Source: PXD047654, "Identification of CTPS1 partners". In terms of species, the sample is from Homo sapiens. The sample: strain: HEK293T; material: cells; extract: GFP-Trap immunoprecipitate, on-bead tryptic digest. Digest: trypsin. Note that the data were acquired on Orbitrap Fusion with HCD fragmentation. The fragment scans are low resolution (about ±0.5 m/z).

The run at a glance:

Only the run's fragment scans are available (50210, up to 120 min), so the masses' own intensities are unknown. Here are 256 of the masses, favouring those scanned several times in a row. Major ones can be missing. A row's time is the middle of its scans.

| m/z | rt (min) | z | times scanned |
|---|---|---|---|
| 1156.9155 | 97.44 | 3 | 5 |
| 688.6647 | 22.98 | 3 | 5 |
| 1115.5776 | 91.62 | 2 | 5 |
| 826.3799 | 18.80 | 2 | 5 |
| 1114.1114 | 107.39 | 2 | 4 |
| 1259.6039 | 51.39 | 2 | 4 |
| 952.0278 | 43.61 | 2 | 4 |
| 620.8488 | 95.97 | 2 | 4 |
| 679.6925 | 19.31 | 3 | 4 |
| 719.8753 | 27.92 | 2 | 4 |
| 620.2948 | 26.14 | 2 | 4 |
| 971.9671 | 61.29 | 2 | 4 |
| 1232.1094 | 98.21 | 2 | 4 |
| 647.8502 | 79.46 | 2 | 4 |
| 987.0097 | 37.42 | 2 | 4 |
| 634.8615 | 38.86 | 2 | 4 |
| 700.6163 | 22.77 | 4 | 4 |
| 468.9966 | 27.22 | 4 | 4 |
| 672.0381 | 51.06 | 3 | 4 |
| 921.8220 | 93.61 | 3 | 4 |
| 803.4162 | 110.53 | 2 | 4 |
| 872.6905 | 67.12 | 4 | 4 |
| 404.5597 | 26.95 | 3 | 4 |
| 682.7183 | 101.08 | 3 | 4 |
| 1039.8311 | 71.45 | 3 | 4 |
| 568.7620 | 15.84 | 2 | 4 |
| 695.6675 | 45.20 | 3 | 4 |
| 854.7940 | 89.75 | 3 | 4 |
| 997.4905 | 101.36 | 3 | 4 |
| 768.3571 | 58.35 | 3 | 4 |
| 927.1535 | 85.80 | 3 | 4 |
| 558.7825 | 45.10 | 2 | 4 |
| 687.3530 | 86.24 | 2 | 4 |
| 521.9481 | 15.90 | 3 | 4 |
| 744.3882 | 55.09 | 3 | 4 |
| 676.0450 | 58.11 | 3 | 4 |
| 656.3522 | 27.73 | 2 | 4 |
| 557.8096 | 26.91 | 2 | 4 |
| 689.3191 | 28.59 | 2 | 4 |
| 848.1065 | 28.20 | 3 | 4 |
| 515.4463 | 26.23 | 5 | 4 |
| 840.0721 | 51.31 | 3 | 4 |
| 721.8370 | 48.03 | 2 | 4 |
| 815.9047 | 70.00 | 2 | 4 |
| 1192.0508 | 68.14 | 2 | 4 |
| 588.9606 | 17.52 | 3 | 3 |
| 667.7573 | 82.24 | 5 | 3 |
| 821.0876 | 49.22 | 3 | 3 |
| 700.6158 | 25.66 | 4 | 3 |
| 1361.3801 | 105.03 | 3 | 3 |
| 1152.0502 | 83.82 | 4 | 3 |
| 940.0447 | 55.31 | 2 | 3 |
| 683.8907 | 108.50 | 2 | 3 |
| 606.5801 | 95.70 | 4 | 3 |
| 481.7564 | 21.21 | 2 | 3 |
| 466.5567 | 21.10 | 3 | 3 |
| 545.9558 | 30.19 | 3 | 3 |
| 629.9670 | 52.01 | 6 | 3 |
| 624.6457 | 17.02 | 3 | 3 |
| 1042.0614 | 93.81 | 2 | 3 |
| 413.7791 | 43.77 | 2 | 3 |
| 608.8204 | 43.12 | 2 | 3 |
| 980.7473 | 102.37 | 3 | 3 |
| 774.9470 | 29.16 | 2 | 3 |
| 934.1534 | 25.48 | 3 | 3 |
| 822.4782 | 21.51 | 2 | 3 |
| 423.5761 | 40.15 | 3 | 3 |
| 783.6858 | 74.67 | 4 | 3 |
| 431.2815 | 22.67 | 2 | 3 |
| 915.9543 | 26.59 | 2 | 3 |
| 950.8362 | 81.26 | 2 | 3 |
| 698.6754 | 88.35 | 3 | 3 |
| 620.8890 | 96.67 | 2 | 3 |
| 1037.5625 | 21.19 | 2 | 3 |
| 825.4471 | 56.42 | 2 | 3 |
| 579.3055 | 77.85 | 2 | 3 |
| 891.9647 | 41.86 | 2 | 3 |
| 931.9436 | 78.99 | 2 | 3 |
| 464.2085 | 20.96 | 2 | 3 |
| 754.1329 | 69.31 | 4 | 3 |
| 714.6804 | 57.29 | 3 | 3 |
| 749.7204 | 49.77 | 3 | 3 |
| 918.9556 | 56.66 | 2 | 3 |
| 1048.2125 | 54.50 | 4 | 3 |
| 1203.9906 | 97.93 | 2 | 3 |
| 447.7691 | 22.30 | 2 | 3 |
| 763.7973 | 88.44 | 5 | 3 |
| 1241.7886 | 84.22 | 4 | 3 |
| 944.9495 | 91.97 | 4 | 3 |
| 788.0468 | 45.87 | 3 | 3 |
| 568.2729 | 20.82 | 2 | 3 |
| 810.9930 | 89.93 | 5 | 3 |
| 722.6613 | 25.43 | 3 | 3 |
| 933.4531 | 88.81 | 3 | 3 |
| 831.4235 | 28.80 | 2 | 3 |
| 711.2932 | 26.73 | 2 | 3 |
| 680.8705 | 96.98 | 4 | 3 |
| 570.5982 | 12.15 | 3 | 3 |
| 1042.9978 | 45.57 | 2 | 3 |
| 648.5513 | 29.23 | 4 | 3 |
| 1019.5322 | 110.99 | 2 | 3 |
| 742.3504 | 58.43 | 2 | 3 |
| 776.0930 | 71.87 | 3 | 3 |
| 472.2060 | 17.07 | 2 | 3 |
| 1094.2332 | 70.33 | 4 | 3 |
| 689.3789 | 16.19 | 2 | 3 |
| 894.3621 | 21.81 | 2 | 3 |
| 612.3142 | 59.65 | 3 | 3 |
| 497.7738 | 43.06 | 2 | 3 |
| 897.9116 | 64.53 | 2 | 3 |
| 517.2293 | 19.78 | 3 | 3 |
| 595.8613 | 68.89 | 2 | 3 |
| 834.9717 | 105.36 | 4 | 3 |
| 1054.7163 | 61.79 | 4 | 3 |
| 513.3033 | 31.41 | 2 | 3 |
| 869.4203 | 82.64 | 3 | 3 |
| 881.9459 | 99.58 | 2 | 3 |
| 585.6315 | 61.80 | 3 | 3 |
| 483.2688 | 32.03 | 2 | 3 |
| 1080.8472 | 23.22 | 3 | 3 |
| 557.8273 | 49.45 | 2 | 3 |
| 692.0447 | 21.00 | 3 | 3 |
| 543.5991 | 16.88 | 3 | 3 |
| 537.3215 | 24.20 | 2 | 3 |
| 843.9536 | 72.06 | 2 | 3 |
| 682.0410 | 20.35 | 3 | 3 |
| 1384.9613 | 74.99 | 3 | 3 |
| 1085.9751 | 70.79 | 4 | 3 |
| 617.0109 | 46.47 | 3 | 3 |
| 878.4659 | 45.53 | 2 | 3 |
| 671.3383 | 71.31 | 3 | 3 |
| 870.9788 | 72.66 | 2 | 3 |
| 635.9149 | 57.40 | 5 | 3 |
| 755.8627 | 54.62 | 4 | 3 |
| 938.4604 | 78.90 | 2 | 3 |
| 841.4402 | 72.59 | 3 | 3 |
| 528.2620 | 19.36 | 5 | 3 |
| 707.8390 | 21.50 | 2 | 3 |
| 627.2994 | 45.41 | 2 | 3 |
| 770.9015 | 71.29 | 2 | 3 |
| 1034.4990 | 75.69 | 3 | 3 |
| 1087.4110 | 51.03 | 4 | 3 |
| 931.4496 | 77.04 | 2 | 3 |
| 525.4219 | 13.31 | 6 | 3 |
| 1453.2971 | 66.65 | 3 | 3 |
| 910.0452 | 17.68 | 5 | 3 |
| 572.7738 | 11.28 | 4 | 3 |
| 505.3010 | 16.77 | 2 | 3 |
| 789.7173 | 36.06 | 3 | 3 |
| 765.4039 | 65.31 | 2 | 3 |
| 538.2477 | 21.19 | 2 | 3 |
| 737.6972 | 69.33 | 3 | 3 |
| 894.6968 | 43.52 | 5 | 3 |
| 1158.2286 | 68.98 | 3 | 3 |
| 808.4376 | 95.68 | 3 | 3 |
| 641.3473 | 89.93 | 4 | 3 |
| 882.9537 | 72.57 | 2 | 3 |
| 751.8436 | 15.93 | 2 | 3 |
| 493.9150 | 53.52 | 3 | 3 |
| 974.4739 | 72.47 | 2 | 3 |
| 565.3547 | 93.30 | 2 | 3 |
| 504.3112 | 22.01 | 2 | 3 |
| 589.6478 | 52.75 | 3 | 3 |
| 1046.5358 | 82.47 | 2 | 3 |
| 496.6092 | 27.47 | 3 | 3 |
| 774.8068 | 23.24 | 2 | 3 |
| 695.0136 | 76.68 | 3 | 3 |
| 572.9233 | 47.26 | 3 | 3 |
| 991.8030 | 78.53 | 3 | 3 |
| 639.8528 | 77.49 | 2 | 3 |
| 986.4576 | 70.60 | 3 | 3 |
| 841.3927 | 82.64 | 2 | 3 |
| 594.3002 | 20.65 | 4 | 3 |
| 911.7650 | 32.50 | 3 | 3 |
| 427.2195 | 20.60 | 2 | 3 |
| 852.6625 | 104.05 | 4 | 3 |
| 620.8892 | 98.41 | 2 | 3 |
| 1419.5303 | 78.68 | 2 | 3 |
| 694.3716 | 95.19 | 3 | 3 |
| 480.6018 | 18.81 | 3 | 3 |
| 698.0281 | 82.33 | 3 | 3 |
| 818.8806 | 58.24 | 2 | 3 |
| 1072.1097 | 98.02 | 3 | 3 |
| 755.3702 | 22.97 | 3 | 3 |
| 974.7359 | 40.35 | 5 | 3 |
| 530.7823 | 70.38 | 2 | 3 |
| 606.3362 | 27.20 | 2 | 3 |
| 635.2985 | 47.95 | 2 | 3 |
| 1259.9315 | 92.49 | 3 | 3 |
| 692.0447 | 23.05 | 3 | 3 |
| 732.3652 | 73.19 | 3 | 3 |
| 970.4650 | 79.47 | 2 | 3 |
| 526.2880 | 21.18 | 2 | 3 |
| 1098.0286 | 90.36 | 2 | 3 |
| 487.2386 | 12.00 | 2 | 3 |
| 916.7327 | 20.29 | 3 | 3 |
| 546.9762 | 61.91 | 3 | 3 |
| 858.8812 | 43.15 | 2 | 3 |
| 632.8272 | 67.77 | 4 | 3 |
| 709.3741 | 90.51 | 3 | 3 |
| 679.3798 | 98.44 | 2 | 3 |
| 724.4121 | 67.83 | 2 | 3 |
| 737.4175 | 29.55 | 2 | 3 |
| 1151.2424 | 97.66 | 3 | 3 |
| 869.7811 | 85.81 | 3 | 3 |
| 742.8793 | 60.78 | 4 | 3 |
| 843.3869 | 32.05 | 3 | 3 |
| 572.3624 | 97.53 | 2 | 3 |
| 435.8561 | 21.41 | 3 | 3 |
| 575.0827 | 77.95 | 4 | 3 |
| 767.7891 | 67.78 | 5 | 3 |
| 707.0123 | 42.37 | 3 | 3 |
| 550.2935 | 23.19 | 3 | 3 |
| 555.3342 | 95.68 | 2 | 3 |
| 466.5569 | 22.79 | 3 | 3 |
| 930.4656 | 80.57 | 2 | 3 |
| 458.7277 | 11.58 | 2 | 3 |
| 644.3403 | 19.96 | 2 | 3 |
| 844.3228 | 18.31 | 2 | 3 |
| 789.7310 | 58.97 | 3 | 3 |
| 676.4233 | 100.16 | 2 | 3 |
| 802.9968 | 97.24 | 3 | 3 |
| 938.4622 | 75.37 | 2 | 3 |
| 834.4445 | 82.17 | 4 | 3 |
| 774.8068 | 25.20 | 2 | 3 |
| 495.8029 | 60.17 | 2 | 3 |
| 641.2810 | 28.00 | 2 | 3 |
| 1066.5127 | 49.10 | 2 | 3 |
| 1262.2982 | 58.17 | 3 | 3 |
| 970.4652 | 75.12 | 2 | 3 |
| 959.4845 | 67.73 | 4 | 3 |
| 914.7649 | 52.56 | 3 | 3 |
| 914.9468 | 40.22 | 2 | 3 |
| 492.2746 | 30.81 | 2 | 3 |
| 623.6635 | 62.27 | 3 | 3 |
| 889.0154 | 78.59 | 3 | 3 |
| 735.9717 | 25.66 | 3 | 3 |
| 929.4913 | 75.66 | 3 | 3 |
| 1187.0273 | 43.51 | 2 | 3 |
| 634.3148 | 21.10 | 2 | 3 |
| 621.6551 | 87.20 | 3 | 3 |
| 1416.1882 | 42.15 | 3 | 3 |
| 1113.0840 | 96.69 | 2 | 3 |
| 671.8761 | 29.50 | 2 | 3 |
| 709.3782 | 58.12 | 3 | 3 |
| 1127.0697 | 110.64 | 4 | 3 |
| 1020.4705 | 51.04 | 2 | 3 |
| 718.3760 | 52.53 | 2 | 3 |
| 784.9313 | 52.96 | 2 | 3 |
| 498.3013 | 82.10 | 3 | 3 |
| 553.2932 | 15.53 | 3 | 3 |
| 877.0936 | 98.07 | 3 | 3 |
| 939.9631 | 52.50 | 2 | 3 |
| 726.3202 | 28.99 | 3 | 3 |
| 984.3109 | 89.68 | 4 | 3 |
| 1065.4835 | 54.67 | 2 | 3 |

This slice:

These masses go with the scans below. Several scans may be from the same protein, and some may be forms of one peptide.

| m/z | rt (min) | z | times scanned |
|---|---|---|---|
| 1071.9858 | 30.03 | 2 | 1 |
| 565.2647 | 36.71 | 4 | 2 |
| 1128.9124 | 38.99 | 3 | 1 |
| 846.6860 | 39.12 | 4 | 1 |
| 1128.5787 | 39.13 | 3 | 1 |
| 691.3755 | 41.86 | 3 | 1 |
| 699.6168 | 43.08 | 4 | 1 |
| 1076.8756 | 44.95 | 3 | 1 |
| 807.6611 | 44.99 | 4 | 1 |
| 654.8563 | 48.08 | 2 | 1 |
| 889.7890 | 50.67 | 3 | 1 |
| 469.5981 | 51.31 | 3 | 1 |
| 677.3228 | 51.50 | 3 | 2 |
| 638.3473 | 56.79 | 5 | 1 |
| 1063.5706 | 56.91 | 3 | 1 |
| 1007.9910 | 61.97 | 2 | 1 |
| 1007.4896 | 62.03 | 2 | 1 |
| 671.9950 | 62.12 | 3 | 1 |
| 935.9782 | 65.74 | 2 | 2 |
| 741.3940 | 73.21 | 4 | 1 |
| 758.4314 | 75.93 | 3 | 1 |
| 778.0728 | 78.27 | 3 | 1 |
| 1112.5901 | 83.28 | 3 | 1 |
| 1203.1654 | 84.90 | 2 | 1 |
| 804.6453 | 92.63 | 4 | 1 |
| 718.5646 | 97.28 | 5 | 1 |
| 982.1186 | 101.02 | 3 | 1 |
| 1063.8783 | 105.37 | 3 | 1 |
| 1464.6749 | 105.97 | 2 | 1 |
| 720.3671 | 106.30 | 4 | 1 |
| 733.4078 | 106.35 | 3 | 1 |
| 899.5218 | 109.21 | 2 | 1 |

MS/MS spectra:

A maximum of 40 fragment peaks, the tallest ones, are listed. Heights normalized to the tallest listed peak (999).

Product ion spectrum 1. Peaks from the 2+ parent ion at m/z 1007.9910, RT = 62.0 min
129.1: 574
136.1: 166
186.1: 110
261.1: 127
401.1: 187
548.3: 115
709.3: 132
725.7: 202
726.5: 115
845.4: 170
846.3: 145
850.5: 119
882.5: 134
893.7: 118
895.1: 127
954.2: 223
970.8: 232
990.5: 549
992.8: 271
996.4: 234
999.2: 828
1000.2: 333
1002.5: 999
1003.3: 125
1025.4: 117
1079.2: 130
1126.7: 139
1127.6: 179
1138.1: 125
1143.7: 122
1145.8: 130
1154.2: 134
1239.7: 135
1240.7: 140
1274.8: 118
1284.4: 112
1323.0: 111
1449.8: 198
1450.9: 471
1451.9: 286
Sequence: QTMGFPLLTYQDRSDNK as its M+1 isotope
Confidence: 90%
Protein: DNA-directed RNA polymerase I subunit RPA2 (POLR1B, Q9H9Y6)
Assigned peaks: 129.1 = y1-H2O, 725.7 = y12++, 1449.8 = y12, 401.1 = b4-NH3, 845.4 = y7-NH3, 136.1 = imm(Y), 1126.7 = y9, 1239.7 = y10, 261.1 = y2, 1025.4 = y8, 548.3 = b5-NH3

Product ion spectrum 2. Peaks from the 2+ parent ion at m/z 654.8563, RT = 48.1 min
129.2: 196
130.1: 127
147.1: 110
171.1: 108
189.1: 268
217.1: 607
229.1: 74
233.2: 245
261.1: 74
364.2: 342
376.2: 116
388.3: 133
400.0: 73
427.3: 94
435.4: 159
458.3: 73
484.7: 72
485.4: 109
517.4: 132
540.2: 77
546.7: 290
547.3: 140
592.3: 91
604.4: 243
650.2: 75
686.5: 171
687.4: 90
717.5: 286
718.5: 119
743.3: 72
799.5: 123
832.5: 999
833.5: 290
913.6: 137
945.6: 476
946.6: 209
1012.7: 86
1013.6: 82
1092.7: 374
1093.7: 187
Sequence: SEFIDLSEKIK
Confidence: 99%
Protein: DNA-directed RNA polymerase I subunit RPA2 (POLR1B, Q9H9Y6)
Assigned peaks: 832.5 = y7, 217.1 = b2, 945.6 = y8, 1092.7 = y9, 364.2 = b3, 833.5 = y7 M+1, 717.5 = y6, 189.1 = a2, 604.4 = y5, 946.6 = y8 M+1, 129.2 = y1-H2O, 1093.7 = y9 M+1, 388.3 = y3, 517.4 = y4, 718.5 = y6 M+1, 147.1 = y1, 592.3 = b5

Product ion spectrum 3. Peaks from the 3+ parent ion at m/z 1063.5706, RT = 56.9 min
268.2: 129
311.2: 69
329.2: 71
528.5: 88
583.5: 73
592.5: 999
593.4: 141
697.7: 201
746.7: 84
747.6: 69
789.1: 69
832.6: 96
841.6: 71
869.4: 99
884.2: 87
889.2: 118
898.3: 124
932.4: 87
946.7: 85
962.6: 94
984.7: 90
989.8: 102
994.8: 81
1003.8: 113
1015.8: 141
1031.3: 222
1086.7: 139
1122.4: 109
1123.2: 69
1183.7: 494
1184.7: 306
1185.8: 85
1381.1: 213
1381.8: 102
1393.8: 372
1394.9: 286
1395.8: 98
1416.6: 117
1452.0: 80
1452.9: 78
Sequence: VSVAAGSEEDHKLGTLSLPLPPAQTSDRLAK as its M+1 isotope
Confidence: 90%
Protein: DNA-directed RNA polymerase I subunit RPA49 (POLR1E, Q9GZS1)
Assigned peaks: 592.5 = y11++, 1183.7 = y11, 1393.8 = y13, 1184.7 = y11 M+1, 1394.9 = y13 M+1, 1381.1 = y26++, 697.7 = y13++, 1086.7 = y10, 268.2 = b3-H2O, 898.3 = b18++, 889.2 = b18-H2O++, 1416.6 = y27++, 1122.4 = y21++, 989.8 = y19++, 832.6 = b17-H2O++, 946.7 = b19++, 1452.0 = y28++, 583.5 = y11-H2O++, 841.6 = b17++

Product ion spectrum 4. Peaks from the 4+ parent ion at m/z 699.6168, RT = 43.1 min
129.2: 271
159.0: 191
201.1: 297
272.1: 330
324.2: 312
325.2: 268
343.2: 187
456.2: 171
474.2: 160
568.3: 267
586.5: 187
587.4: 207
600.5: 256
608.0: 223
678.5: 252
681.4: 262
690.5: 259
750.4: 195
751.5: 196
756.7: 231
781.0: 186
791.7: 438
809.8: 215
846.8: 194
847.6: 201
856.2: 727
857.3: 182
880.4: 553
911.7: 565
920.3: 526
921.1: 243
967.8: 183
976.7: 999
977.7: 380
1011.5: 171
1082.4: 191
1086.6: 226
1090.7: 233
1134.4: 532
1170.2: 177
Sequence: EAAVSASDILQESAIHSPGTVEKEAKK
Confidence: 90%
Protein: Protein CUSTOS (CUSTOS, Q96C57)
Assigned peaks: 976.7 = y18++, 856.2 = y16++, 1134.4 = y21++, 920.3 = y17++, 791.7 = y15++, 272.1 = b3, 201.1 = b2, 129.2 = y1-H2O, 1090.7 = y20++, 756.7 = y21+++, 1086.6 = y10, 587.4 = y11++, 586.5 = y5-NH3, 343.2 = a4

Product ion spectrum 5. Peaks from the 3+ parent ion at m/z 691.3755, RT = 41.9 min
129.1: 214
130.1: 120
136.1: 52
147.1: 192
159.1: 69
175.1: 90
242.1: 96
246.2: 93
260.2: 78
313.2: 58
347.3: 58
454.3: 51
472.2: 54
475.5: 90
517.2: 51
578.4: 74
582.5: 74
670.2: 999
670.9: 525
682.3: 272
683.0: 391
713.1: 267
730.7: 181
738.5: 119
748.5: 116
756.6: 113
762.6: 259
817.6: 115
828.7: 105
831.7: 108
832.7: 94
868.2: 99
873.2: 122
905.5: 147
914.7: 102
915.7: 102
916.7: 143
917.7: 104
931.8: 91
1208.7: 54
Sequence: GRLNRLPAAGVGDM[+15.9949]VMATVK
Confidence: 85%
Other possibilities: other 15%
Protein: Large ribosomal subunit protein uL14 (RPL23, P62829)
Assigned peaks: 682.3 = y14++, 713.1 = b14++, 762.6 = b15++, 129.1 = y1-H2O, 147.1 = y1, 738.5 = y15++, 246.2 = y2, 475.5 = b9++, 347.3 = y3

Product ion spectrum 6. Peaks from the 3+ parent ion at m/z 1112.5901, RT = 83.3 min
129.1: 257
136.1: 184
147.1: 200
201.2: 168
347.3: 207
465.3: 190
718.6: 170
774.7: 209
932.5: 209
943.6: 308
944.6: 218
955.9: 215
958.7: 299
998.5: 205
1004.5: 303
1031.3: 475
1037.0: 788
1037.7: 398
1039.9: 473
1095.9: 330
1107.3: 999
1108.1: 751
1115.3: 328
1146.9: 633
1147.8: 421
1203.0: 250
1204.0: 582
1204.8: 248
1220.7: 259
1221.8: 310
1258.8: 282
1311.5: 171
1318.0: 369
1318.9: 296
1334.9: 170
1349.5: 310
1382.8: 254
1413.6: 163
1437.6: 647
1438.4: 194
Sequence: VEQDTETKITISSLQDLTLYNPERTITVK
Confidence: 90%
Protein: Insulin-like growth factor 2 mRNA-binding protein 1 (IGF2BP1, Q9NZI8)
Assigned peaks: 1037.0 = y27+++, 1146.9 = y20++, 1039.9 = y18++, 1318.0 = y23++, 1095.9 = y19++, 943.6 = y8, 1258.8 = b11, 1220.7 = y10, 129.1 = y1-H2O, 1203.0 = y21++, 944.6 = y8 M+1, 955.9 = y25+++, 774.7 = y13++, 347.3 = y3, 147.1 = y1, 136.1 = imm(Y), 201.2 = a2

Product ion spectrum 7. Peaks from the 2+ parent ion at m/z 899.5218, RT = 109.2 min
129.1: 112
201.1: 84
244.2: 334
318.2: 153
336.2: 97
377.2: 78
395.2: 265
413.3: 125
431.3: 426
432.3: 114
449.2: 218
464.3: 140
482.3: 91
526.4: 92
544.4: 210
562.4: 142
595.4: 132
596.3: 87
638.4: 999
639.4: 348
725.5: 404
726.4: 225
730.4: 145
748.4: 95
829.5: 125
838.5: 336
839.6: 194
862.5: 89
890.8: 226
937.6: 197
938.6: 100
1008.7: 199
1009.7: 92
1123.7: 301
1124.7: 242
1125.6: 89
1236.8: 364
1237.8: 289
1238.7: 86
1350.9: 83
Sequence: ISFTILDAVISPPTVPK
Confidence: 99%
Protein: DNA-directed RNA polymerase I subunit RPA2 (POLR1B, Q9H9Y6)
Assigned peaks: 638.4 = y6, 431.3 = b4-H2O, 725.5 = y7, 1236.8 = y12, 639.4 = y6 M+1, 838.5 = y8, 244.2 = y2, 1123.7 = y11, 1237.8 = y12 M+1, 1124.7 = y11 M+1, 890.8 = parent-H2O++, 726.4 = y7 M+1, 449.2 = b4, 544.4 = b5-H2O, 1008.7 = y10, 937.6 = y9, 839.6 = y8 M+1, 562.4 = b5, 432.3 = b4-H2O M+1, 129.1 = y1-H2O, 938.6 = y9 M+1, 1009.7 = y10 M+1, 201.1 = b2

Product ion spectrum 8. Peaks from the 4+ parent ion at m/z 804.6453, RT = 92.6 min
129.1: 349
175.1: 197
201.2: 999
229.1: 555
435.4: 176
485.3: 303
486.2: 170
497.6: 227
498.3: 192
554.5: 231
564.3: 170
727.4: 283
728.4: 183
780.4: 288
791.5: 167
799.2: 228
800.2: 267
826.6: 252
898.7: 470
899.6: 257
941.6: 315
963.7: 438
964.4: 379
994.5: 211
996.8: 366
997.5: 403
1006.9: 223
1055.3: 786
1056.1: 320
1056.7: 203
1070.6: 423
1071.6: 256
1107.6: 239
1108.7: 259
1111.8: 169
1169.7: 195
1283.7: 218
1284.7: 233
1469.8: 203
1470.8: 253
Sequence: DLVGMGHHFLPSEPTKWNVEDVYEFIR
Confidence: 99%
Protein: Polyhomeotic-like protein 2 (PHC2, Q8IXK0)
Assigned peaks: 201.2 = a2, 1055.3 = y17++, 229.1 = b2, 898.7 = y14++, 1070.6 = y8, 997.5 = y16-H2O++, 996.8 = y25+++, 941.6 = y7, 727.4 = y5, 800.2 = parent-H2O++++, 1071.6 = y8 M+1, 826.6 = y6, 1107.6 = b10, 554.5 = b10++, 1006.9 = y16++, 1283.7 = y10, 994.5 = b9, 1469.8 = y11, 175.1 = y1, 1169.7 = y9, 435.4 = y3, 564.3 = y4, 1111.8 = y18++

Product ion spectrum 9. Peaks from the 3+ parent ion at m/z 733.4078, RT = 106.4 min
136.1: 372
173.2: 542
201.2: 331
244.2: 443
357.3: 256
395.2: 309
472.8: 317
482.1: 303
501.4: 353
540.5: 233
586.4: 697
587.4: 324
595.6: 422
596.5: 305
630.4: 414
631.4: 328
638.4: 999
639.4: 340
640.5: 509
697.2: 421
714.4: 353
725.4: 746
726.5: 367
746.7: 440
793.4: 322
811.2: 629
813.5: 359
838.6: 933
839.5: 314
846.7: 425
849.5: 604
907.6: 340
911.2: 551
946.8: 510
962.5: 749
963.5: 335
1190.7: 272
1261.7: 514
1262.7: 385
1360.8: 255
Against scan 7, the neutral mass is about 400.17 Da heavier. The peaks in common include scan 7's y2, y6, y7 and y8. Shifted by that mass: that scan's b4 to 849.5 (b7 here), b5 to 962.5 (b8 here).
Sequence: DERISFTILDAVISPPTVPK
Confidence: 90%
Protein: DNA-directed RNA polymerase I subunit RPA2 (POLR1B, Q9H9Y6)
Assigned peaks: 638.4 = y6, 838.6 = y8, 962.5 = b8, 725.4 = y7, 849.5 = b7, 1261.7 = b11, 244.2 = y2, 1262.7 = b11 M+1, 726.5 = y7 M+1, 639.4 = y6 M+1, 963.5 = b8 M+1, 201.2 = b3++, 839.5 = y8 M+1, 1190.7 = b10, 1360.8 = b12

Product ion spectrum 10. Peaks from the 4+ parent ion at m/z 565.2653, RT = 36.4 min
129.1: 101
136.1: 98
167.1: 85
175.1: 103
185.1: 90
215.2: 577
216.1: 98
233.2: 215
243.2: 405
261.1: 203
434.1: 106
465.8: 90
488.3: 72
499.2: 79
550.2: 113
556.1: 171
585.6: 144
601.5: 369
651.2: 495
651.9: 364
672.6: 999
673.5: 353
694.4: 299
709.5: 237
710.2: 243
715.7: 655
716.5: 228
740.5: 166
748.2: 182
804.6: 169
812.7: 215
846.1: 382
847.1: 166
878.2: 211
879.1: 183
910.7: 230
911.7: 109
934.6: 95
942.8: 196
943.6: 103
Sequence: YGALVFM[+15.9949]DECHATGFLGPTGR
Confidence: 90%
Protein: 2-amino-3-ketobutyrate coenzyme A ligase, mitochondrial (GCAT, O75600)
Assigned peaks: 651.2 = b6, 878.2 = y16++, 804.6 = y8 or y15++, 175.1 = y1, 136.1 = imm(Y), 167.1 = y3++

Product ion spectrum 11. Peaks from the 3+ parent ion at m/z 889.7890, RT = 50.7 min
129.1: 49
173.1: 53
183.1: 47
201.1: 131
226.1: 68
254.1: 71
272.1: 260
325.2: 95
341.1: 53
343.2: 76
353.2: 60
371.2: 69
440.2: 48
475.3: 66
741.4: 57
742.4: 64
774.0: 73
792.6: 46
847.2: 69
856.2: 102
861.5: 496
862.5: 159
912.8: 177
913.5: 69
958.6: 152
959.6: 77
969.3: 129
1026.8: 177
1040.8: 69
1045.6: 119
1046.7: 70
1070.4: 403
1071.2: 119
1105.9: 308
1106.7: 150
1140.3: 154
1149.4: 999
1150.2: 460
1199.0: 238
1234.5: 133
Against scan 4, this peptide measures about 128.09 Da lighter. The peaks in common include that scan's b2 and b3. Moved by the same mass, divided by the ion's charge: scan 4's y10 to 958.6 (y9 here), y17++ to 856.2 (y16++ here), y18++ to 912.8 (y17++ here), y20++ to 1026.8 (y19++ here), y21++ to 1070.4 (y20++ here).
Sequence: EAAVSASDILQESAIHSPGTVEKEAK
Confidence: 99%
Protein: Protein CUSTOS (CUSTOS, Q96C57)
Assigned peaks: 1149.4 = y22++, 861.5 = y8, 1070.4 = y20++, 1105.9 = y21++, 272.1 = b3, 1199.0 = y23++, 1026.8 = y19++, 912.8 = y17++, 862.5 = y8 M+1, 1140.3 = y22-H2O++, 958.6 = y9, 1234.5 = y24++, 201.1 = b2, 969.3 = y18++, 1045.6 = y10, 856.2 = y16++, 959.6 = y9 M+1, 254.1 = b3-H2O, 1046.7 = y10 M+1, 371.2 = b4, 475.3 = y4, 353.2 = b4-H2O, 173.1 = a2, 129.1 = y1-H2O, 440.2 = b5-H2O, 183.1 = b2-H2O

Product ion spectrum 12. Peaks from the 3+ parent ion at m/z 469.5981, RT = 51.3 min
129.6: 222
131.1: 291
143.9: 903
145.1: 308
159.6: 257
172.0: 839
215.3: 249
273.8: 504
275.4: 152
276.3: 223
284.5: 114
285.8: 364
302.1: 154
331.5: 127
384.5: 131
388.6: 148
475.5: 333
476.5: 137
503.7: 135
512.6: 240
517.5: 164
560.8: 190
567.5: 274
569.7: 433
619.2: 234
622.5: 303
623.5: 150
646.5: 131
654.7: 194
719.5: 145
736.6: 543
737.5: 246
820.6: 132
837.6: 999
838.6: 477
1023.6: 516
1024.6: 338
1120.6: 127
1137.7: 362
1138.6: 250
Sequence: VAVNWTNFSLKK
Confidence: 99%
Protein: Protein FAM193B (FAM193B, Q96PV7)
Assigned peaks: 837.6 = y7, 736.6 = y6, 1023.6 = y8, 838.6 = y7 M+1, 569.7 = y9++, 285.8 = b5++, 1137.7 = y9, 1024.6 = y8 M+1, 475.5 = y4, 622.5 = y5, 1138.6 = y9 M+1, 737.5 = y6 M+1, 512.6 = y8++, 619.2 = y10++, 654.7 = y11++, 275.4 = y2, 623.5 = y5 M+1, 388.6 = y3, 719.5 = y6-NH3, 476.5 = y4 M+1, 820.6 = y7-NH3, 384.5 = b7-H2O++ or b4, 1120.6 = y9-NH3

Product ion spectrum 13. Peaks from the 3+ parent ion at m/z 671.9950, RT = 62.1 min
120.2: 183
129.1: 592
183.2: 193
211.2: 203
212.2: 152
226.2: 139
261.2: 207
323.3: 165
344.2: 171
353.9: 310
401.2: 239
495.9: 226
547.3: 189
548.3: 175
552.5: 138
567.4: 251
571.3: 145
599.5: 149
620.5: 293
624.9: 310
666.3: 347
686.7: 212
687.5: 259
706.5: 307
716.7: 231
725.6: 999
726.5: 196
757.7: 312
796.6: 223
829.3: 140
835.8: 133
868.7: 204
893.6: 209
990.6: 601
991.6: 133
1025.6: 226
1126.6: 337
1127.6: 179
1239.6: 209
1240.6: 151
Sequence: QTMGFPLLTYQDRSDNK
Confidence: 90%
Protein: DNA-directed RNA polymerase I subunit RPA2 (POLR1B, Q9H9Y6)
Assigned peaks: 725.6 = y12++, 129.1 = y1-H2O, 666.3 = parent-H2O+++, 1126.6 = y9, 620.5 = y10++, 401.2 = b4-NH3, 1025.6 = y8, 1239.6 = y10, 261.2 = y2, 868.7 = b15-H2O++, 547.3 = b5-H2O, 120.2 = imm(F), 1127.6 = y9 M+1, 344.2 = b3-NH3, 1240.6 = y10 M+1

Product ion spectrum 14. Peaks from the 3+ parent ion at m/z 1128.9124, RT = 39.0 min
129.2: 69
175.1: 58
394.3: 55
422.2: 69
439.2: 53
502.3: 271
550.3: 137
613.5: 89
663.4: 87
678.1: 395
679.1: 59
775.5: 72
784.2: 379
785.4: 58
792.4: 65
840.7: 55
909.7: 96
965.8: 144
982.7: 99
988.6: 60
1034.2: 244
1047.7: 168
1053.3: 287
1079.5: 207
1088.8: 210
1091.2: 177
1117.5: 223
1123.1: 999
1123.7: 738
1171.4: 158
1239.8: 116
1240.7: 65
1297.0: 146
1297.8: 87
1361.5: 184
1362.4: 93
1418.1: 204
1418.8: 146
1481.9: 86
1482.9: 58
Sequence: LNGHQLENHALKVSYIPDEQIAQGPENGRR as its M+1 isotope
Confidence: 90%
Protein: Insulin-like growth factor 2 mRNA-binding protein 1 (IGF2BP1, Q9NZI8)
Assigned peaks: 784.2 = y14++, 502.3 = y4, 1034.2 = y27+++, 1079.5 = y19++ or y10-H2O, 1418.1 = y25++, 1361.5 = y24++, 1091.2 = y29+++, 1171.4 = y21++, 1297.0 = y23++, 965.8 = y17++, 550.3 = b5, 1239.8 = y22++, 909.7 = b16++, 613.5 = y11++, 663.4 = b6, 1481.9 = y26++, 422.2 = b4, 792.4 = b7, 988.6 = y26+++, 175.1 = y1, 394.3 = a4, 840.7 = y15++

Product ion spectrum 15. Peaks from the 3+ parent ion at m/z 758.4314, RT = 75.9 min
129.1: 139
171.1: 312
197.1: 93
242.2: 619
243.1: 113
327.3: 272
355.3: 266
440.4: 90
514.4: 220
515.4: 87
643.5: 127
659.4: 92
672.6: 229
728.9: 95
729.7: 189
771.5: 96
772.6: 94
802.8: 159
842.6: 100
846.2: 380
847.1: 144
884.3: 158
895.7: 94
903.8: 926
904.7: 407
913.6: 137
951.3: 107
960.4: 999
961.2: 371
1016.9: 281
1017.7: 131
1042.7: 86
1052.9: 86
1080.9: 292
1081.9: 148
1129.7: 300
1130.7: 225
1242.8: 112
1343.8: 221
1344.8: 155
Sequence: LGALLDSFITISEAAKEPAKAK
Confidence: 99%
Protein: Protein CUSTOS (CUSTOS, Q96C57)
Assigned peaks: 960.4 = y18++, 903.8 = y17++, 242.2 = b3, 846.2 = y16++, 171.1 = b2, 1129.7 = y11, 1080.9 = y21++, 1016.9 = y19++, 327.3 = a4, 355.3 = b4, 672.6 = y13++, 1130.7 = y11 M+1, 1343.8 = y13, 514.4 = y5, 802.8 = y15++, 1344.8 = y13 M+1, 129.1 = y1-H2O, 913.6 = y9, 643.5 = y6, 1242.8 = y12, 951.3 = y18-H2O++, 842.6 = y8, 771.5 = y7, 728.9 = y14++, 440.4 = a5, 515.4 = y5 M+1, 1042.7 = y10

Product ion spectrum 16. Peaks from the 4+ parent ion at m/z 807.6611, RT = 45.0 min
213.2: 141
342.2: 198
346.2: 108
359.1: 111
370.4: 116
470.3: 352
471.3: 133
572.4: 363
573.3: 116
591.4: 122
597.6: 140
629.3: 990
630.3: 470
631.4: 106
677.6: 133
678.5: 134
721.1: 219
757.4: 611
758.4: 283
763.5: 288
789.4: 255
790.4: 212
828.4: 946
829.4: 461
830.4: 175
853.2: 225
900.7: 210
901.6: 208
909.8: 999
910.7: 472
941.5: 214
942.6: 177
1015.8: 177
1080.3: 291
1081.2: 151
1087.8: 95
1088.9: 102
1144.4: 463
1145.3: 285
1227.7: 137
Sequence: LNGHQLENHALKVSYIPDEQIAQGPENGR
Confidence: 90%
Protein: Insulin-like growth factor 2 mRNA-binding protein 1 (IGF2BP1, Q9NZI8)
Assigned peaks: 909.8 = b16++, 629.3 = y6, 828.4 = y8, 757.4 = y7, 630.3 = y6 M+1, 1144.4 = b20++, 829.4 = y8 M+1, 572.4 = y5, 1080.3 = b19++, 758.4 = y7 M+1, 853.2 = b15++, 941.5 = y9, 900.7 = b16-H2O++, 1015.8 = b18++, 1227.7 = b11, 678.5 = b12++, 677.6 = b18+++, 573.3 = y5 M+1, 346.2 = y3

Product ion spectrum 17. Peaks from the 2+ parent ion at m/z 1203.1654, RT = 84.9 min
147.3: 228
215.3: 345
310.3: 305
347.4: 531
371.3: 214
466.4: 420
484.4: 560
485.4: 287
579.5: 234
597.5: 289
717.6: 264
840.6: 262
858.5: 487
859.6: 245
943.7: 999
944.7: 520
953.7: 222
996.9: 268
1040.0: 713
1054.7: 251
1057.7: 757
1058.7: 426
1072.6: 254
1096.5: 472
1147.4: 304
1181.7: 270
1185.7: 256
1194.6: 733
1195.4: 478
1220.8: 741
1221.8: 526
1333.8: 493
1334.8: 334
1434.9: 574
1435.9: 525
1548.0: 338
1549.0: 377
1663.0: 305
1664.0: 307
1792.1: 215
Against scan 6, the neutral mass is about 930.43 Da lighter. Shared peaks include that scan's y1, y3, y8, y10 and y18++.
Sequence: ITISSLQDLTLYNPERTITVK
Confidence: 99%
Protein: Insulin-like growth factor 2 mRNA-binding protein 1 (IGF2BP1, Q9NZI8)
Assigned peaks: 943.7 = y8, 1057.7 = y9, 1220.8 = y10, 1194.6 = parent-H2O++, 1040.0 = y18++, 1434.9 = y12, 484.4 = b5-H2O, 347.4 = y3, 1221.8 = y10 M+1, 1435.9 = y12 M+1, 944.7 = y8 M+1, 1333.8 = y11, 858.5 = b8, 1096.5 = y19++, 1058.7 = y9 M+1, 1549.0 = y13 M+1, 215.3 = b2, 1548.0 = y13, 1334.8 = y11 M+1, 1664.0 = y14 M+1, 1663.0 = y14, 310.3 = b3-H2O, 597.5 = b6-H2O, 717.6 = y6, 840.6 = b8-H2O, 1185.7 = b11, 1072.6 = b10, 1054.7 = b10-H2O, 859.6 = b8 M+1, 147.3 = y1, 953.7 = b9-H2O

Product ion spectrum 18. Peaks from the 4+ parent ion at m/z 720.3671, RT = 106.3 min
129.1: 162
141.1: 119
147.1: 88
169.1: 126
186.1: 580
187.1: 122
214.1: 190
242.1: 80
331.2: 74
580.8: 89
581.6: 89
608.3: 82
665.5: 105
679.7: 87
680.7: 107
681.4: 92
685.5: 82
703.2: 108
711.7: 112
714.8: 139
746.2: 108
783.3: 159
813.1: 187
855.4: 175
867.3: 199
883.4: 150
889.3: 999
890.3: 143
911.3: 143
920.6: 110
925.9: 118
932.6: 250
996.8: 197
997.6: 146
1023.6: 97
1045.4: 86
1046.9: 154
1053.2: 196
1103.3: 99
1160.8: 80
Sequence: NVTSEEILKMIEENSHCTFVIEALK as its M+1 isotope
Confidence: 99%
Protein: DNA-directed RNA polymerase I subunit RPA49 (POLR1E, Q9GZS1)
Assigned peaks: 186.1 = a2, 932.6 = y16++, 867.3 = y15++, 996.8 = y17++, 1053.2 = y18++, 214.1 = b2, 855.4 = y22+++, 129.1 = y1-H2O, 783.3 = y20+++, 911.3 = b24+++, 920.6 = y8, 746.2 = y13++, 1023.6 = y9, 681.4 = y12++, 580.8 = y10++, 147.1 = y1, 685.5 = b12-H2O++, 1160.8 = y10, 242.1 = y2-H2O, 331.2 = y3

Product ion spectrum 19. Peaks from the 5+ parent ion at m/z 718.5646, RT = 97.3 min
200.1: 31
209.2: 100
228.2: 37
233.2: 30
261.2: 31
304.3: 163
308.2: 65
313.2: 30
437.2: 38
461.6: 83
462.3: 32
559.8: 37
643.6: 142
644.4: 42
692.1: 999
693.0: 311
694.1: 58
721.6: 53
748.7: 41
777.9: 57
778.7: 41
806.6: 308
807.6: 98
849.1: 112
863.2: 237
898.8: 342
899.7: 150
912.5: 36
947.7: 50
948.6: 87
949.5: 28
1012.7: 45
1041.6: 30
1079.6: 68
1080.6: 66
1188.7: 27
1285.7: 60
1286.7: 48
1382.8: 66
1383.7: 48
Sequence: AHVESFNYAVHEGLGLAVQAIPPFEFAFKDER
Confidence: 99%
Protein: DNA-directed RNA polymerase I subunit RPA2 (POLR1B, Q9H9Y6)
Assigned peaks: 692.1 = y11++, 898.8 = b17++, 806.6 = b15++, 863.2 = b16++, 304.3 = y2, 643.6 = y10++, 209.2 = b2, 1382.8 = y11, 308.2 = b3, 777.9 = b14++, 721.6 = b13++, 1383.7 = y11 M+1, 748.7 = y12++, 437.2 = b4, 559.8 = b10++, 912.5 = y7, 1041.6 = y8, 1188.7 = y9

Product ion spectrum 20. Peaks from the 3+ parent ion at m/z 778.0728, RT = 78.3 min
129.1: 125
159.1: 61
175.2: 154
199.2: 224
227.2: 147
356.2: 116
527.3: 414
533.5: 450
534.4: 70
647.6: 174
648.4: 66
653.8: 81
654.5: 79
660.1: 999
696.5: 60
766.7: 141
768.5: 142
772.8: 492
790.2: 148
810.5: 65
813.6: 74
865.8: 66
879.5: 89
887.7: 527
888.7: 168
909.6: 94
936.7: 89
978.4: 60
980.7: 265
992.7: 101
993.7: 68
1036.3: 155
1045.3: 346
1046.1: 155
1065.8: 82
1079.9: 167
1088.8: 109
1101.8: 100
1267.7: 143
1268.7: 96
Sequence: LLEWPDRELDRVNSFLSSR
Confidence: 99%
Protein: Protein FAM193B (FAM193B, Q96PV7)
Assigned peaks: 660.1 = y16+++, 533.5 = y9++, 527.3 = y13+++, 199.2 = a2, 647.6 = y11++, 1079.9 = b18++, 1036.3 = b17++, 175.2 = y1, 790.2 = y13++, 227.2 = b2, 1267.7 = b10, 356.2 = b3, 992.7 = b16++, 1268.7 = b10 M+1, 909.6 = y8, 1065.8 = y9, 810.5 = y7, 159.1 = imm(W), 696.5 = y6

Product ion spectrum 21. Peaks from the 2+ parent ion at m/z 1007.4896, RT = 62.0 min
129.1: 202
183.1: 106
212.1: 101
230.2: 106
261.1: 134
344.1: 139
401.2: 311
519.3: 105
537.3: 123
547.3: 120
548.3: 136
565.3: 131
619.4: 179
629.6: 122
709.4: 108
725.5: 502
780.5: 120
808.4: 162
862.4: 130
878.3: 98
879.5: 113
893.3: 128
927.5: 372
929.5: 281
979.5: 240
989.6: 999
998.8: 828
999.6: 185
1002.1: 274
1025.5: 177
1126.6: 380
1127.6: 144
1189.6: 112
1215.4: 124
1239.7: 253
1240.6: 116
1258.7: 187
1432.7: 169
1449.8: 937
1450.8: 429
The same neutral mass as scan 13, in a different charge state and at about the same time. Shared peaks include that scan's y2, y8, y9, y10 and y12++.
Sequence: QTMGFPLLTYQDRSDNK
Confidence: 99%
Protein: DNA-directed RNA polymerase I subunit RPA2 (POLR1B, Q9H9Y6)
Assigned peaks: 989.6 = b9, 1449.8 = y12, 998.8 = parent-H2O++, 725.5 = y12++, 1450.8 = y12 M+1, 1126.6 = y9, 401.2 = b4-NH3, 1239.7 = y10, 129.1 = y1-H2O, 619.4 = y5, 1025.5 = y8, 1432.7 = y12-NH3, 1127.6 = y9 M+1, 344.1 = b3-NH3, 548.3 = b5-NH3, 261.1 = y2, 565.3 = b5, 862.4 = y7, 893.3 = y15++, 537.3 = a5, 547.3 = b5-H2O, 1240.6 = y10 M+1, 230.2 = b2, 212.1 = b2-H2O

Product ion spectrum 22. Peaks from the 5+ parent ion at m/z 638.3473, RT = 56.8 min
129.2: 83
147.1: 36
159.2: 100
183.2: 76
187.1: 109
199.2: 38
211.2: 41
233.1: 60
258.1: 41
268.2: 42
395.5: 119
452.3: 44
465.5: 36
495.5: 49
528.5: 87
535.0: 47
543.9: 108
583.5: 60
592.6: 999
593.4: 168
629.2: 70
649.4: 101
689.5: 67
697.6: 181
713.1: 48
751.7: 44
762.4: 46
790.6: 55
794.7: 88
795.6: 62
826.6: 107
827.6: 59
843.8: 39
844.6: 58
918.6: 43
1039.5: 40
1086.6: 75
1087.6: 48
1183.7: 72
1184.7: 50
Sequence: VSVAAGSEEDHKLGTLSLPLPPAQTSDRLAK
Confidence: 90%
Protein: DNA-directed RNA polymerase I subunit RPA49 (POLR1E, Q9GZS1)
Assigned peaks: 592.6 = y11++, 697.6 = y13++, 187.1 = b2, 543.9 = y10++, 159.2 = a2, 129.2 = y1-H2O, 1086.6 = y10, 1183.7 = y11, 689.5 = y6, 790.6 = y7, 1184.7 = y11 M+1, 495.5 = y9++, 1087.6 = y10 M+1, 918.6 = y8, 268.2 = b3-H2O, 258.1 = a3, 147.1 = y1

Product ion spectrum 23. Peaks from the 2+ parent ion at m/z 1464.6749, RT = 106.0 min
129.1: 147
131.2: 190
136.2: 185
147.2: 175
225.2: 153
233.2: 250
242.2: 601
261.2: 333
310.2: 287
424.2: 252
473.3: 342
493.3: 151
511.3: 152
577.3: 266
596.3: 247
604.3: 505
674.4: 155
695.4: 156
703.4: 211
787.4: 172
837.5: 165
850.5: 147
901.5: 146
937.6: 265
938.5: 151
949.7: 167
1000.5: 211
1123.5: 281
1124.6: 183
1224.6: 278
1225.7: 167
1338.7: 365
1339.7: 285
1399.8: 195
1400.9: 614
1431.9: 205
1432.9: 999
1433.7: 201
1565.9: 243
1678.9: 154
Sequence: LQYGDPYYSYLNLNTGESFVMYYK
Confidence: 99%
Protein: DNA-directed RNA polymerase I subunit RPA2 (POLR1B, Q9H9Y6)
Assigned peaks: 242.2 = b2, 604.3 = y4, 1338.7 = y11, 473.3 = y3, 310.2 = y2, 1339.7 = y11 M+1, 1123.5 = y9, 1224.6 = y10, 577.3 = b5, 937.6 = y7, 1565.9 = y13, 1000.5 = b8, 703.4 = y5, 136.2 = imm(Y), 1124.6 = y9 M+1, 147.2 = y1, 1225.7 = y10 M+1, 837.5 = b7, 674.4 = b6, 1678.9 = y14, 225.2 = b2-NH3, 938.5 = y7 M+1, 850.5 = y6, 129.1 = y1-H2O

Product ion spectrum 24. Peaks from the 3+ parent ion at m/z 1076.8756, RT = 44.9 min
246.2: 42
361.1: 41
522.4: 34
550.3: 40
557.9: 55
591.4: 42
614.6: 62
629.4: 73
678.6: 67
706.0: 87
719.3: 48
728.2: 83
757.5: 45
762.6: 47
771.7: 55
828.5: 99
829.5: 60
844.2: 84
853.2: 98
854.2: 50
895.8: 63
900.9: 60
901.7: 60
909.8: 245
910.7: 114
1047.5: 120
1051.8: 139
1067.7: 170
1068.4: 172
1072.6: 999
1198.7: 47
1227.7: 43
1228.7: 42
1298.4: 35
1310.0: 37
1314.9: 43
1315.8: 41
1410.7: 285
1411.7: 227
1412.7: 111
Sequence: LNGHQLENHALKVSYIPDEQIAQGPENGR as its M+1 isotope
Confidence: 40%
Other possibilities: LNGHQLEN[+0.9840]HALKVSYIPDEQIAQGPENGR 20%; LN[+0.9840]GHQLENHALKVSYIPDEQIAQGPENGR 15%; other 25%
Protein: Insulin-like growth factor 2 mRNA-binding protein 1 (IGF2BP1, Q9NZI8), if the peptide is right
Assigned peaks (top candidate): 1410.7 = y13, 909.8 = b16++, 1411.7 = y13 M+1, 828.5 = y8, 853.2 = b15++, 706.0 = y13++, 844.2 = y15++ or b15-H2O++, 728.2 = b13++, 629.4 = y6, 678.6 = b12++, 614.6 = b11++, 829.5 = y8 M+1, 557.9 = b10++, 771.7 = b14++, 1198.7 = y11, 757.5 = y7, 1227.7 = b11, 1228.7 = b11 M+1, 550.3 = b5

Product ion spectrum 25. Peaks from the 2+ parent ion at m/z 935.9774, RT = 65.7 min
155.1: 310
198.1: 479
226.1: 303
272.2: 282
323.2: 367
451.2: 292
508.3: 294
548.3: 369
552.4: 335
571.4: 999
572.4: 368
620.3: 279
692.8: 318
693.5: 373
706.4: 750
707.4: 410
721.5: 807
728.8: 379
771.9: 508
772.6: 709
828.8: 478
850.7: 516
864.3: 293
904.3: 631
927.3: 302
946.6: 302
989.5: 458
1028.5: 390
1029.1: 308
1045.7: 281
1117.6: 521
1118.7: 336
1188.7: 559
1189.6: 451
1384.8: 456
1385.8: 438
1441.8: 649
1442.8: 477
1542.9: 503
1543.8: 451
Sequence: GSAITGPVAKECADLWPR
Confidence: 99%
Protein: Large ribosomal subunit protein uL14 (RPL23, P62829)
Assigned peaks: 571.4 = y4, 721.5 = y13++, 1441.8 = y13, 1188.7 = y10, 1117.6 = y9, 771.9 = y14++, 1542.9 = y14, 198.1 = b3-H2O, 828.8 = y15++, 1442.8 = y13 M+1, 989.5 = y8, 1384.8 = y12, 1189.6 = y10 M+1, 1543.8 = y14 M+1, 1385.8 = y12 M+1, 572.4 = y4 M+1, 1118.7 = y9 M+1, 927.3 = parent-H2O++, 864.3 = y16++, 272.2 = y2

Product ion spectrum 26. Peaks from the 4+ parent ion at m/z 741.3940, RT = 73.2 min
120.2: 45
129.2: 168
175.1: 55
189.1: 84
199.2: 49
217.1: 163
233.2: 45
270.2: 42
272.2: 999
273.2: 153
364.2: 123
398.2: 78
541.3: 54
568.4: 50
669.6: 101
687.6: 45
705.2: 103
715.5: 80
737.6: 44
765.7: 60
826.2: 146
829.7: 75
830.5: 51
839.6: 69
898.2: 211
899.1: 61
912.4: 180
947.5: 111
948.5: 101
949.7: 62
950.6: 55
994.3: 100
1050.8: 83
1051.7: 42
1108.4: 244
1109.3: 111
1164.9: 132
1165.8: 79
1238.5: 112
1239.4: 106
Sequence: SEFIDLSEKIKQGDSSLVFGIKPGDPR
Confidence: 90%
Protein: DNA-directed RNA polymerase I subunit RPA2 (POLR1B, Q9H9Y6)
Assigned peaks: 272.2 = y2, 898.2 = b25+++, 217.1 = b2, 364.2 = b3, 705.2 = b6, 669.6 = y6, 189.1 = a2, 829.7 = y23+++, 175.1 = y1, 541.3 = y5, 199.2 = b2-H2O, 120.2 = imm(F)

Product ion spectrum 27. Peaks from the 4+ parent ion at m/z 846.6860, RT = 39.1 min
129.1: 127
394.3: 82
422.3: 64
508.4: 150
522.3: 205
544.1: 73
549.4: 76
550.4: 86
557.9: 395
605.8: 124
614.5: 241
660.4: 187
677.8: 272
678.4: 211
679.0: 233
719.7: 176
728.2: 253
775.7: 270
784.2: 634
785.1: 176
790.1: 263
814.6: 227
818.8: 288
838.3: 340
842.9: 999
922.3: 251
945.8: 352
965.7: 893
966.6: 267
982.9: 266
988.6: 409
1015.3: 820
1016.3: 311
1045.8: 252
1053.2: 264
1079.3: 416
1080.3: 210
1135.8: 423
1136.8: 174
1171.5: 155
Sequence: LNGHQLENHALKVSYIPDEQIAQGPENGRR
Confidence: 99%
Protein: Insulin-like growth factor 2 mRNA-binding protein 1 (IGF2BP1, Q9NZI8)
Assigned peaks: 965.7 = y17++, 1015.3 = y18++ or b18++, 784.2 = y14++, 1135.8 = y20++, 1079.3 = y19++, 988.6 = y26+++, 557.9 = b10++, 945.8 = y25+++, 1053.2 = y28+++, 728.2 = y6 or b13++, 922.3 = y16++, 614.5 = b11++, 522.3 = b9++ or a5, 1171.5 = y21++, 550.4 = b5, 394.3 = a4, 549.4 = y10++, 422.3 = b4

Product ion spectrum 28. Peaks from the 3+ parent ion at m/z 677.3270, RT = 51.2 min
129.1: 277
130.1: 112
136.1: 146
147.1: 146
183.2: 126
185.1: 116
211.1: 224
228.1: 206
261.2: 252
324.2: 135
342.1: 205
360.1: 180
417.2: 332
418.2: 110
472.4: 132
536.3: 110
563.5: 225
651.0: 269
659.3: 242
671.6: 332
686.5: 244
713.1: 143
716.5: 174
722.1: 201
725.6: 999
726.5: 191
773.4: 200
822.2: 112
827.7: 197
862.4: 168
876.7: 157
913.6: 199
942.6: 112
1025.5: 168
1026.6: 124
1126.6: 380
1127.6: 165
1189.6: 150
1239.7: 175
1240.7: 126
Relative to scan 21, the neutral mass is about 15.99 Da heavier. The peaks in common include that scan's y2, y7, y8, y9, y10 and y12++.
Sequence: QTM[+15.9949]GFPLLTYQDRSDNK
Confidence: 99%
Protein: DNA-directed RNA polymerase I subunit RPA2 (POLR1B, Q9H9Y6)
Assigned peaks: 725.6 = y12++, 1126.6 = y9, 671.6 = parent-H2O+++, 417.2 = b4-NH3, 129.1 = y1-H2O, 261.2 = y2, 773.4 = b7-H2O, 827.7 = y14++ or b14++, 360.1 = b3-NH3, 1239.7 = y10, 716.5 = y12-H2O++, 1025.5 = y8, 862.4 = y7, 1127.6 = y9 M+1, 147.1 = y1, 136.1 = imm(Y), 1240.7 = y10 M+1, 1026.6 = y8 M+1, 942.6 = b16++ or y16-H2O++, 418.2 = b4-NH3 M+1

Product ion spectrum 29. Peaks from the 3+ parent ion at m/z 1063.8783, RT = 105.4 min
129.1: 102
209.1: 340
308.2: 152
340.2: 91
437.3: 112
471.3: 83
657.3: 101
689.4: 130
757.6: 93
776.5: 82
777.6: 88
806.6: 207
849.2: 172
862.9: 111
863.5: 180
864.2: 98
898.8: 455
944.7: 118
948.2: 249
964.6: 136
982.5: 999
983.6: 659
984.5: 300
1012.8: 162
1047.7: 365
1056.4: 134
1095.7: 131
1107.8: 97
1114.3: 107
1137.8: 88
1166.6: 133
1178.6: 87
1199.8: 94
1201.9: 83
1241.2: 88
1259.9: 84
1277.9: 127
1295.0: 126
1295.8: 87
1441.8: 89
Sequence: AHVESFNYAVHEGLGLAVQAIPPFEFAFK as its M+1 isotope
Confidence: 90%
Other possibilities: AHVESFN[+0.9840]YAVHEGLGLAVQAIPPFEFAFK 10%
A deamidated peptide is hard to tell from a heavier isotope of the unmodified one.
Protein: DNA-directed RNA polymerase I subunit RPA2 (POLR1B, Q9H9Y6)
Assigned peaks (top candidate): 982.5 = y8, 983.6 = y8 M+1, 898.8 = b17++, 1047.7 = b20++, 209.1 = b2, 948.2 = b18++, 806.6 = b15++, 308.2 = b3, 964.6 = y8-H2O, 1166.6 = y10, 1095.7 = y9, 1295.0 = y11, 437.3 = b4, 862.9 = b16++, 129.1 = y1-H2O, 1441.8 = b13, 1295.8 = y11 M+1, 1259.9 = y23++

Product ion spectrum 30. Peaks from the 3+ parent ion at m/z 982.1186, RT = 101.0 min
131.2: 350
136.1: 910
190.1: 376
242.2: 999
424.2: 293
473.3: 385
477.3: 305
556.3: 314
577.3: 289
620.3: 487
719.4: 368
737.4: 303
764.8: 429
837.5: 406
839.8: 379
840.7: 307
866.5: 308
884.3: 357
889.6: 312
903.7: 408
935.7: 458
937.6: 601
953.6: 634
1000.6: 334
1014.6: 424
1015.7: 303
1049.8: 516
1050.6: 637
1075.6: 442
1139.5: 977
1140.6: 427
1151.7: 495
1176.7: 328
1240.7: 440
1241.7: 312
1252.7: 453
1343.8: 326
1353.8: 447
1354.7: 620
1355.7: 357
Against scan 23, the neutral mass is about 16.00 Da heavier. Shared peaks include that scan's b2, b5, b7, b8 and y3. Shifted by that mass: that scan's y4 to 620.3, y5 to 719.4, y6 to 866.5, y7 to 953.6, y9 to 1139.5.
Sequence: LQYGDPYYSYLNLNTGESFVM[+15.9949]YYK
Confidence: 99%
Protein: DNA-directed RNA polymerase I subunit RPA2 (POLR1B, Q9H9Y6)
Assigned peaks: 242.2 = b2, 1139.5 = y9, 136.1 = imm(Y), 953.6 = y7, 1354.7 = y11, 620.3 = y4, 1240.7 = y10, 1140.6 = y9 M+1, 903.7 = b15++, 837.5 = b7, 473.3 = y3, 719.4 = y5, 1355.7 = y11 M+1, 1000.6 = b8, 1241.7 = y10 M+1, 866.5 = y6, 477.3 = y7++, 577.3 = b5

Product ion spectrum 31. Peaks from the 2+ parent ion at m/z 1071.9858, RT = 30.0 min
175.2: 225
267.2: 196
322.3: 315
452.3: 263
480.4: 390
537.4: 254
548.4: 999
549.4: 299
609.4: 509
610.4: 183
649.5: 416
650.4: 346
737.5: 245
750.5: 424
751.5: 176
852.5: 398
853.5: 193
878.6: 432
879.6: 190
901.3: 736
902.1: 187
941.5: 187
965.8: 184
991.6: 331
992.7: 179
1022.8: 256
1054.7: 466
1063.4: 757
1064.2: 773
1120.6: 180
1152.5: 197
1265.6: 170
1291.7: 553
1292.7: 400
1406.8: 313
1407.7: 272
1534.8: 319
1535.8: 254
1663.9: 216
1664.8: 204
Sequence: VNEHEQDGNELQTTPEFR
Confidence: 99%
Protein: Protein CUSTOS (CUSTOS, Q96C57)
Assigned peaks: 548.4 = y4, 1063.4 = parent-H2O++, 901.3 = y15++, 1291.7 = y11, 609.4 = b5, 878.6 = y7, 750.5 = y6, 649.5 = y5, 1292.7 = y11 M+1, 852.5 = b7, 480.4 = b4, 991.6 = y8, 1534.8 = y13, 322.3 = y2, 1406.8 = y12, 549.4 = y4 M+1, 1407.7 = y12 M+1, 452.3 = a4, 1022.8 = y17++, 1535.8 = y13 M+1, 737.5 = b6, 175.2 = y1, 1663.9 = y14, 1664.8 = y14 M+1, 1152.5 = b10, 853.5 = b7 M+1, 879.6 = y7 M+1, 965.8 = y16++, 610.4 = b5 M+1, 1120.6 = y9, 992.7 = y8 M+1, 751.5 = y6 M+1, 1265.6 = b11

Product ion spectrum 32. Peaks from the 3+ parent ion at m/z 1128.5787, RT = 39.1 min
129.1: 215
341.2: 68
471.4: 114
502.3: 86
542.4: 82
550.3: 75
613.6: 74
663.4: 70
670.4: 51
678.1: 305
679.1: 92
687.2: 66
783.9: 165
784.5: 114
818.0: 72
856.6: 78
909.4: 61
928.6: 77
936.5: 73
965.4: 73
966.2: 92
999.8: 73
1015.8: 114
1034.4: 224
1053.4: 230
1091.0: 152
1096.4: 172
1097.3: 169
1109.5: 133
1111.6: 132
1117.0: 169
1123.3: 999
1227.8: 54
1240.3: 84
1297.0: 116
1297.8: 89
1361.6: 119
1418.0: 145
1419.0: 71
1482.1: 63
The same neutral mass as scan 27, at another charge and at about the same time. The peaks in common include that scan's b5, y14++, y17++ and y28+++.
Sequence: LNGHQLENHALKVSYIPDEQIAQGPENGRR
Confidence: 90%
Protein: Insulin-like growth factor 2 mRNA-binding protein 1 (IGF2BP1, Q9NZI8)
Assigned peaks: 678.1 = y12++ or b12++, 1053.4 = y28+++, 1096.4 = b10-H2O, 783.9 = y14++, 1091.0 = y29+++, 1418.0 = y25++, 1361.6 = y24++, 1297.0 = y23++, 1015.8 = b18++, 502.3 = y4, 550.3 = b5, 613.6 = y11++, 999.8 = b27+++, 965.4 = y17++, 663.4 = b6, 1482.1 = y26++, 909.4 = b16++

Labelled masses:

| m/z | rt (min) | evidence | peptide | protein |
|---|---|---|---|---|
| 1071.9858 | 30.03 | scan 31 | VNEHEQDGNELQTTPEFR | CUSTOS |
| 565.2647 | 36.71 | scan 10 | YGALVFM[+15.9949]DECHATGFLGPTGR | GCAT |
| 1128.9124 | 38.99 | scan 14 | LNGHQLENHALKVSYIPDEQIAQGPENGRR as its M+1 isotope | IGF2BP1 |
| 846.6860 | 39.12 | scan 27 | LNGHQLENHALKVSYIPDEQIAQGPENGRR | IGF2BP1 |
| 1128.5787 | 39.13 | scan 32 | LNGHQLENHALKVSYIPDEQIAQGPENGRR | IGF2BP1 |
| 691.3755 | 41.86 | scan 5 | GRLNRLPAAGVGDM[+15.9949]VMATVK | RPL23 |
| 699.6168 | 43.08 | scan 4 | EAAVSASDILQESAIHSPGTVEKEAKK | CUSTOS |
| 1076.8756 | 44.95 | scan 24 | LNGHQLENHALKVSYIPDEQIAQGPENGR as its M+1 isotope (only a guess) | IGF2BP1, if the peptide is right |
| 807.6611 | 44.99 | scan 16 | LNGHQLENHALKVSYIPDEQIAQGPENGR | IGF2BP1 |
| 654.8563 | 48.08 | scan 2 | SEFIDLSEKIK | POLR1B |
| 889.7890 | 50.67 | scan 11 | EAAVSASDILQESAIHSPGTVEKEAK | CUSTOS |
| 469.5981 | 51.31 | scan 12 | VAVNWTNFSLKK | FAM193B |
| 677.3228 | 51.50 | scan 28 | QTM[+15.9949]GFPLLTYQDRSDNK | POLR1B |
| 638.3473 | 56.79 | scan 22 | VSVAAGSEEDHKLGTLSLPLPPAQTSDRLAK | POLR1E |
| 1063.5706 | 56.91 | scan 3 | VSVAAGSEEDHKLGTLSLPLPPAQTSDRLAK as its M+1 isotope | POLR1E |
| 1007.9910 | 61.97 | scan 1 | QTMGFPLLTYQDRSDNK as its M+1 isotope | POLR1B |
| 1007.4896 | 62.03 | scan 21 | QTMGFPLLTYQDRSDNK | POLR1B |
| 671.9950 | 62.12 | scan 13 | QTMGFPLLTYQDRSDNK | POLR1B |
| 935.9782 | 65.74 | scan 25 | GSAITGPVAKECADLWPR | RPL23 |
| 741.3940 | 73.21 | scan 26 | SEFIDLSEKIKQGDSSLVFGIKPGDPR | POLR1B |
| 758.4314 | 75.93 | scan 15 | LGALLDSFITISEAAKEPAKAK | CUSTOS |
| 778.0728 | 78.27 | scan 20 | LLEWPDRELDRVNSFLSSR | FAM193B |
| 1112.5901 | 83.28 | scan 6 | VEQDTETKITISSLQDLTLYNPERTITVK | IGF2BP1 |
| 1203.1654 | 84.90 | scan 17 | ITISSLQDLTLYNPERTITVK | IGF2BP1 |
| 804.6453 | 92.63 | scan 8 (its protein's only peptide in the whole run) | DLVGMGHHFLPSEPTKWNVEDVYEFIR | PHC2 (rests on one peptide) |
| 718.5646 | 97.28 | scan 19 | AHVESFNYAVHEGLGLAVQAIPPFEFAFKDER | POLR1B |
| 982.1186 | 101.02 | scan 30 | LQYGDPYYSYLNLNTGESFVM[+15.9949]YYK | POLR1B |
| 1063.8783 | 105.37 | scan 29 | AHVESFNYAVHEGLGLAVQAIPPFEFAFK as its M+1 isotope | POLR1B |
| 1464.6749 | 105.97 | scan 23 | LQYGDPYYSYLNLNTGESFVMYYK | POLR1B |
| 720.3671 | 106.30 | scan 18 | NVTSEEILKMIEENSHCTFVIEALK as its M+1 isotope | POLR1E |
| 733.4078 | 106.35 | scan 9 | DERISFTILDAVISPPTVPK | POLR1B |
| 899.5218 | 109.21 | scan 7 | ISFTILDAVISPPTVPK | POLR1B |

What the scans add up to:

- Scans 1, 2, 7, 9, 13, 19, 21, 23, 26, 28, 29 and 30: 8 peptides of DNA-directed RNA polymerase I subunit RPA2 (POLR1B, Q9H9Y6). These scans cover residues 41-89, 694-710, 776-802 and 819-842 of its 1135 residues.
- Scans 3, 18 and 22: 2 peptides of DNA-directed RNA polymerase I subunit RPA49 (POLR1E, Q9GZS1). These scans cover residues 237-261 and 384-414 of its 419 residues.
- Scans 4, 11, 15 and 31: 4 peptides of Protein CUSTOS (CUSTOS, Q96C57). These scans cover residues 66-83, 90-111 and 163-189 of its 262 residues.
- Scans 5 and 25: 2 peptides of Large ribosomal subunit protein uL14 (RPL23, P62829). These scans cover residues 47-66 and 114-131 of its 140 residues.
- Scans 6, 14, 16, 17, 27 and 32: 4 peptides of Insulin-like growth factor 2 mRNA-binding protein 1 (IGF2BP1, Q9NZI8). These scans cover residues 139-168 and 302-330 of its 577 residues. Scan 24 may belong here too.
- Scans 12 and 20: 2 peptides of Protein FAM193B (FAM193B, Q96PV7). These scans cover residues 536-554 and 884-895 of its 902 residues.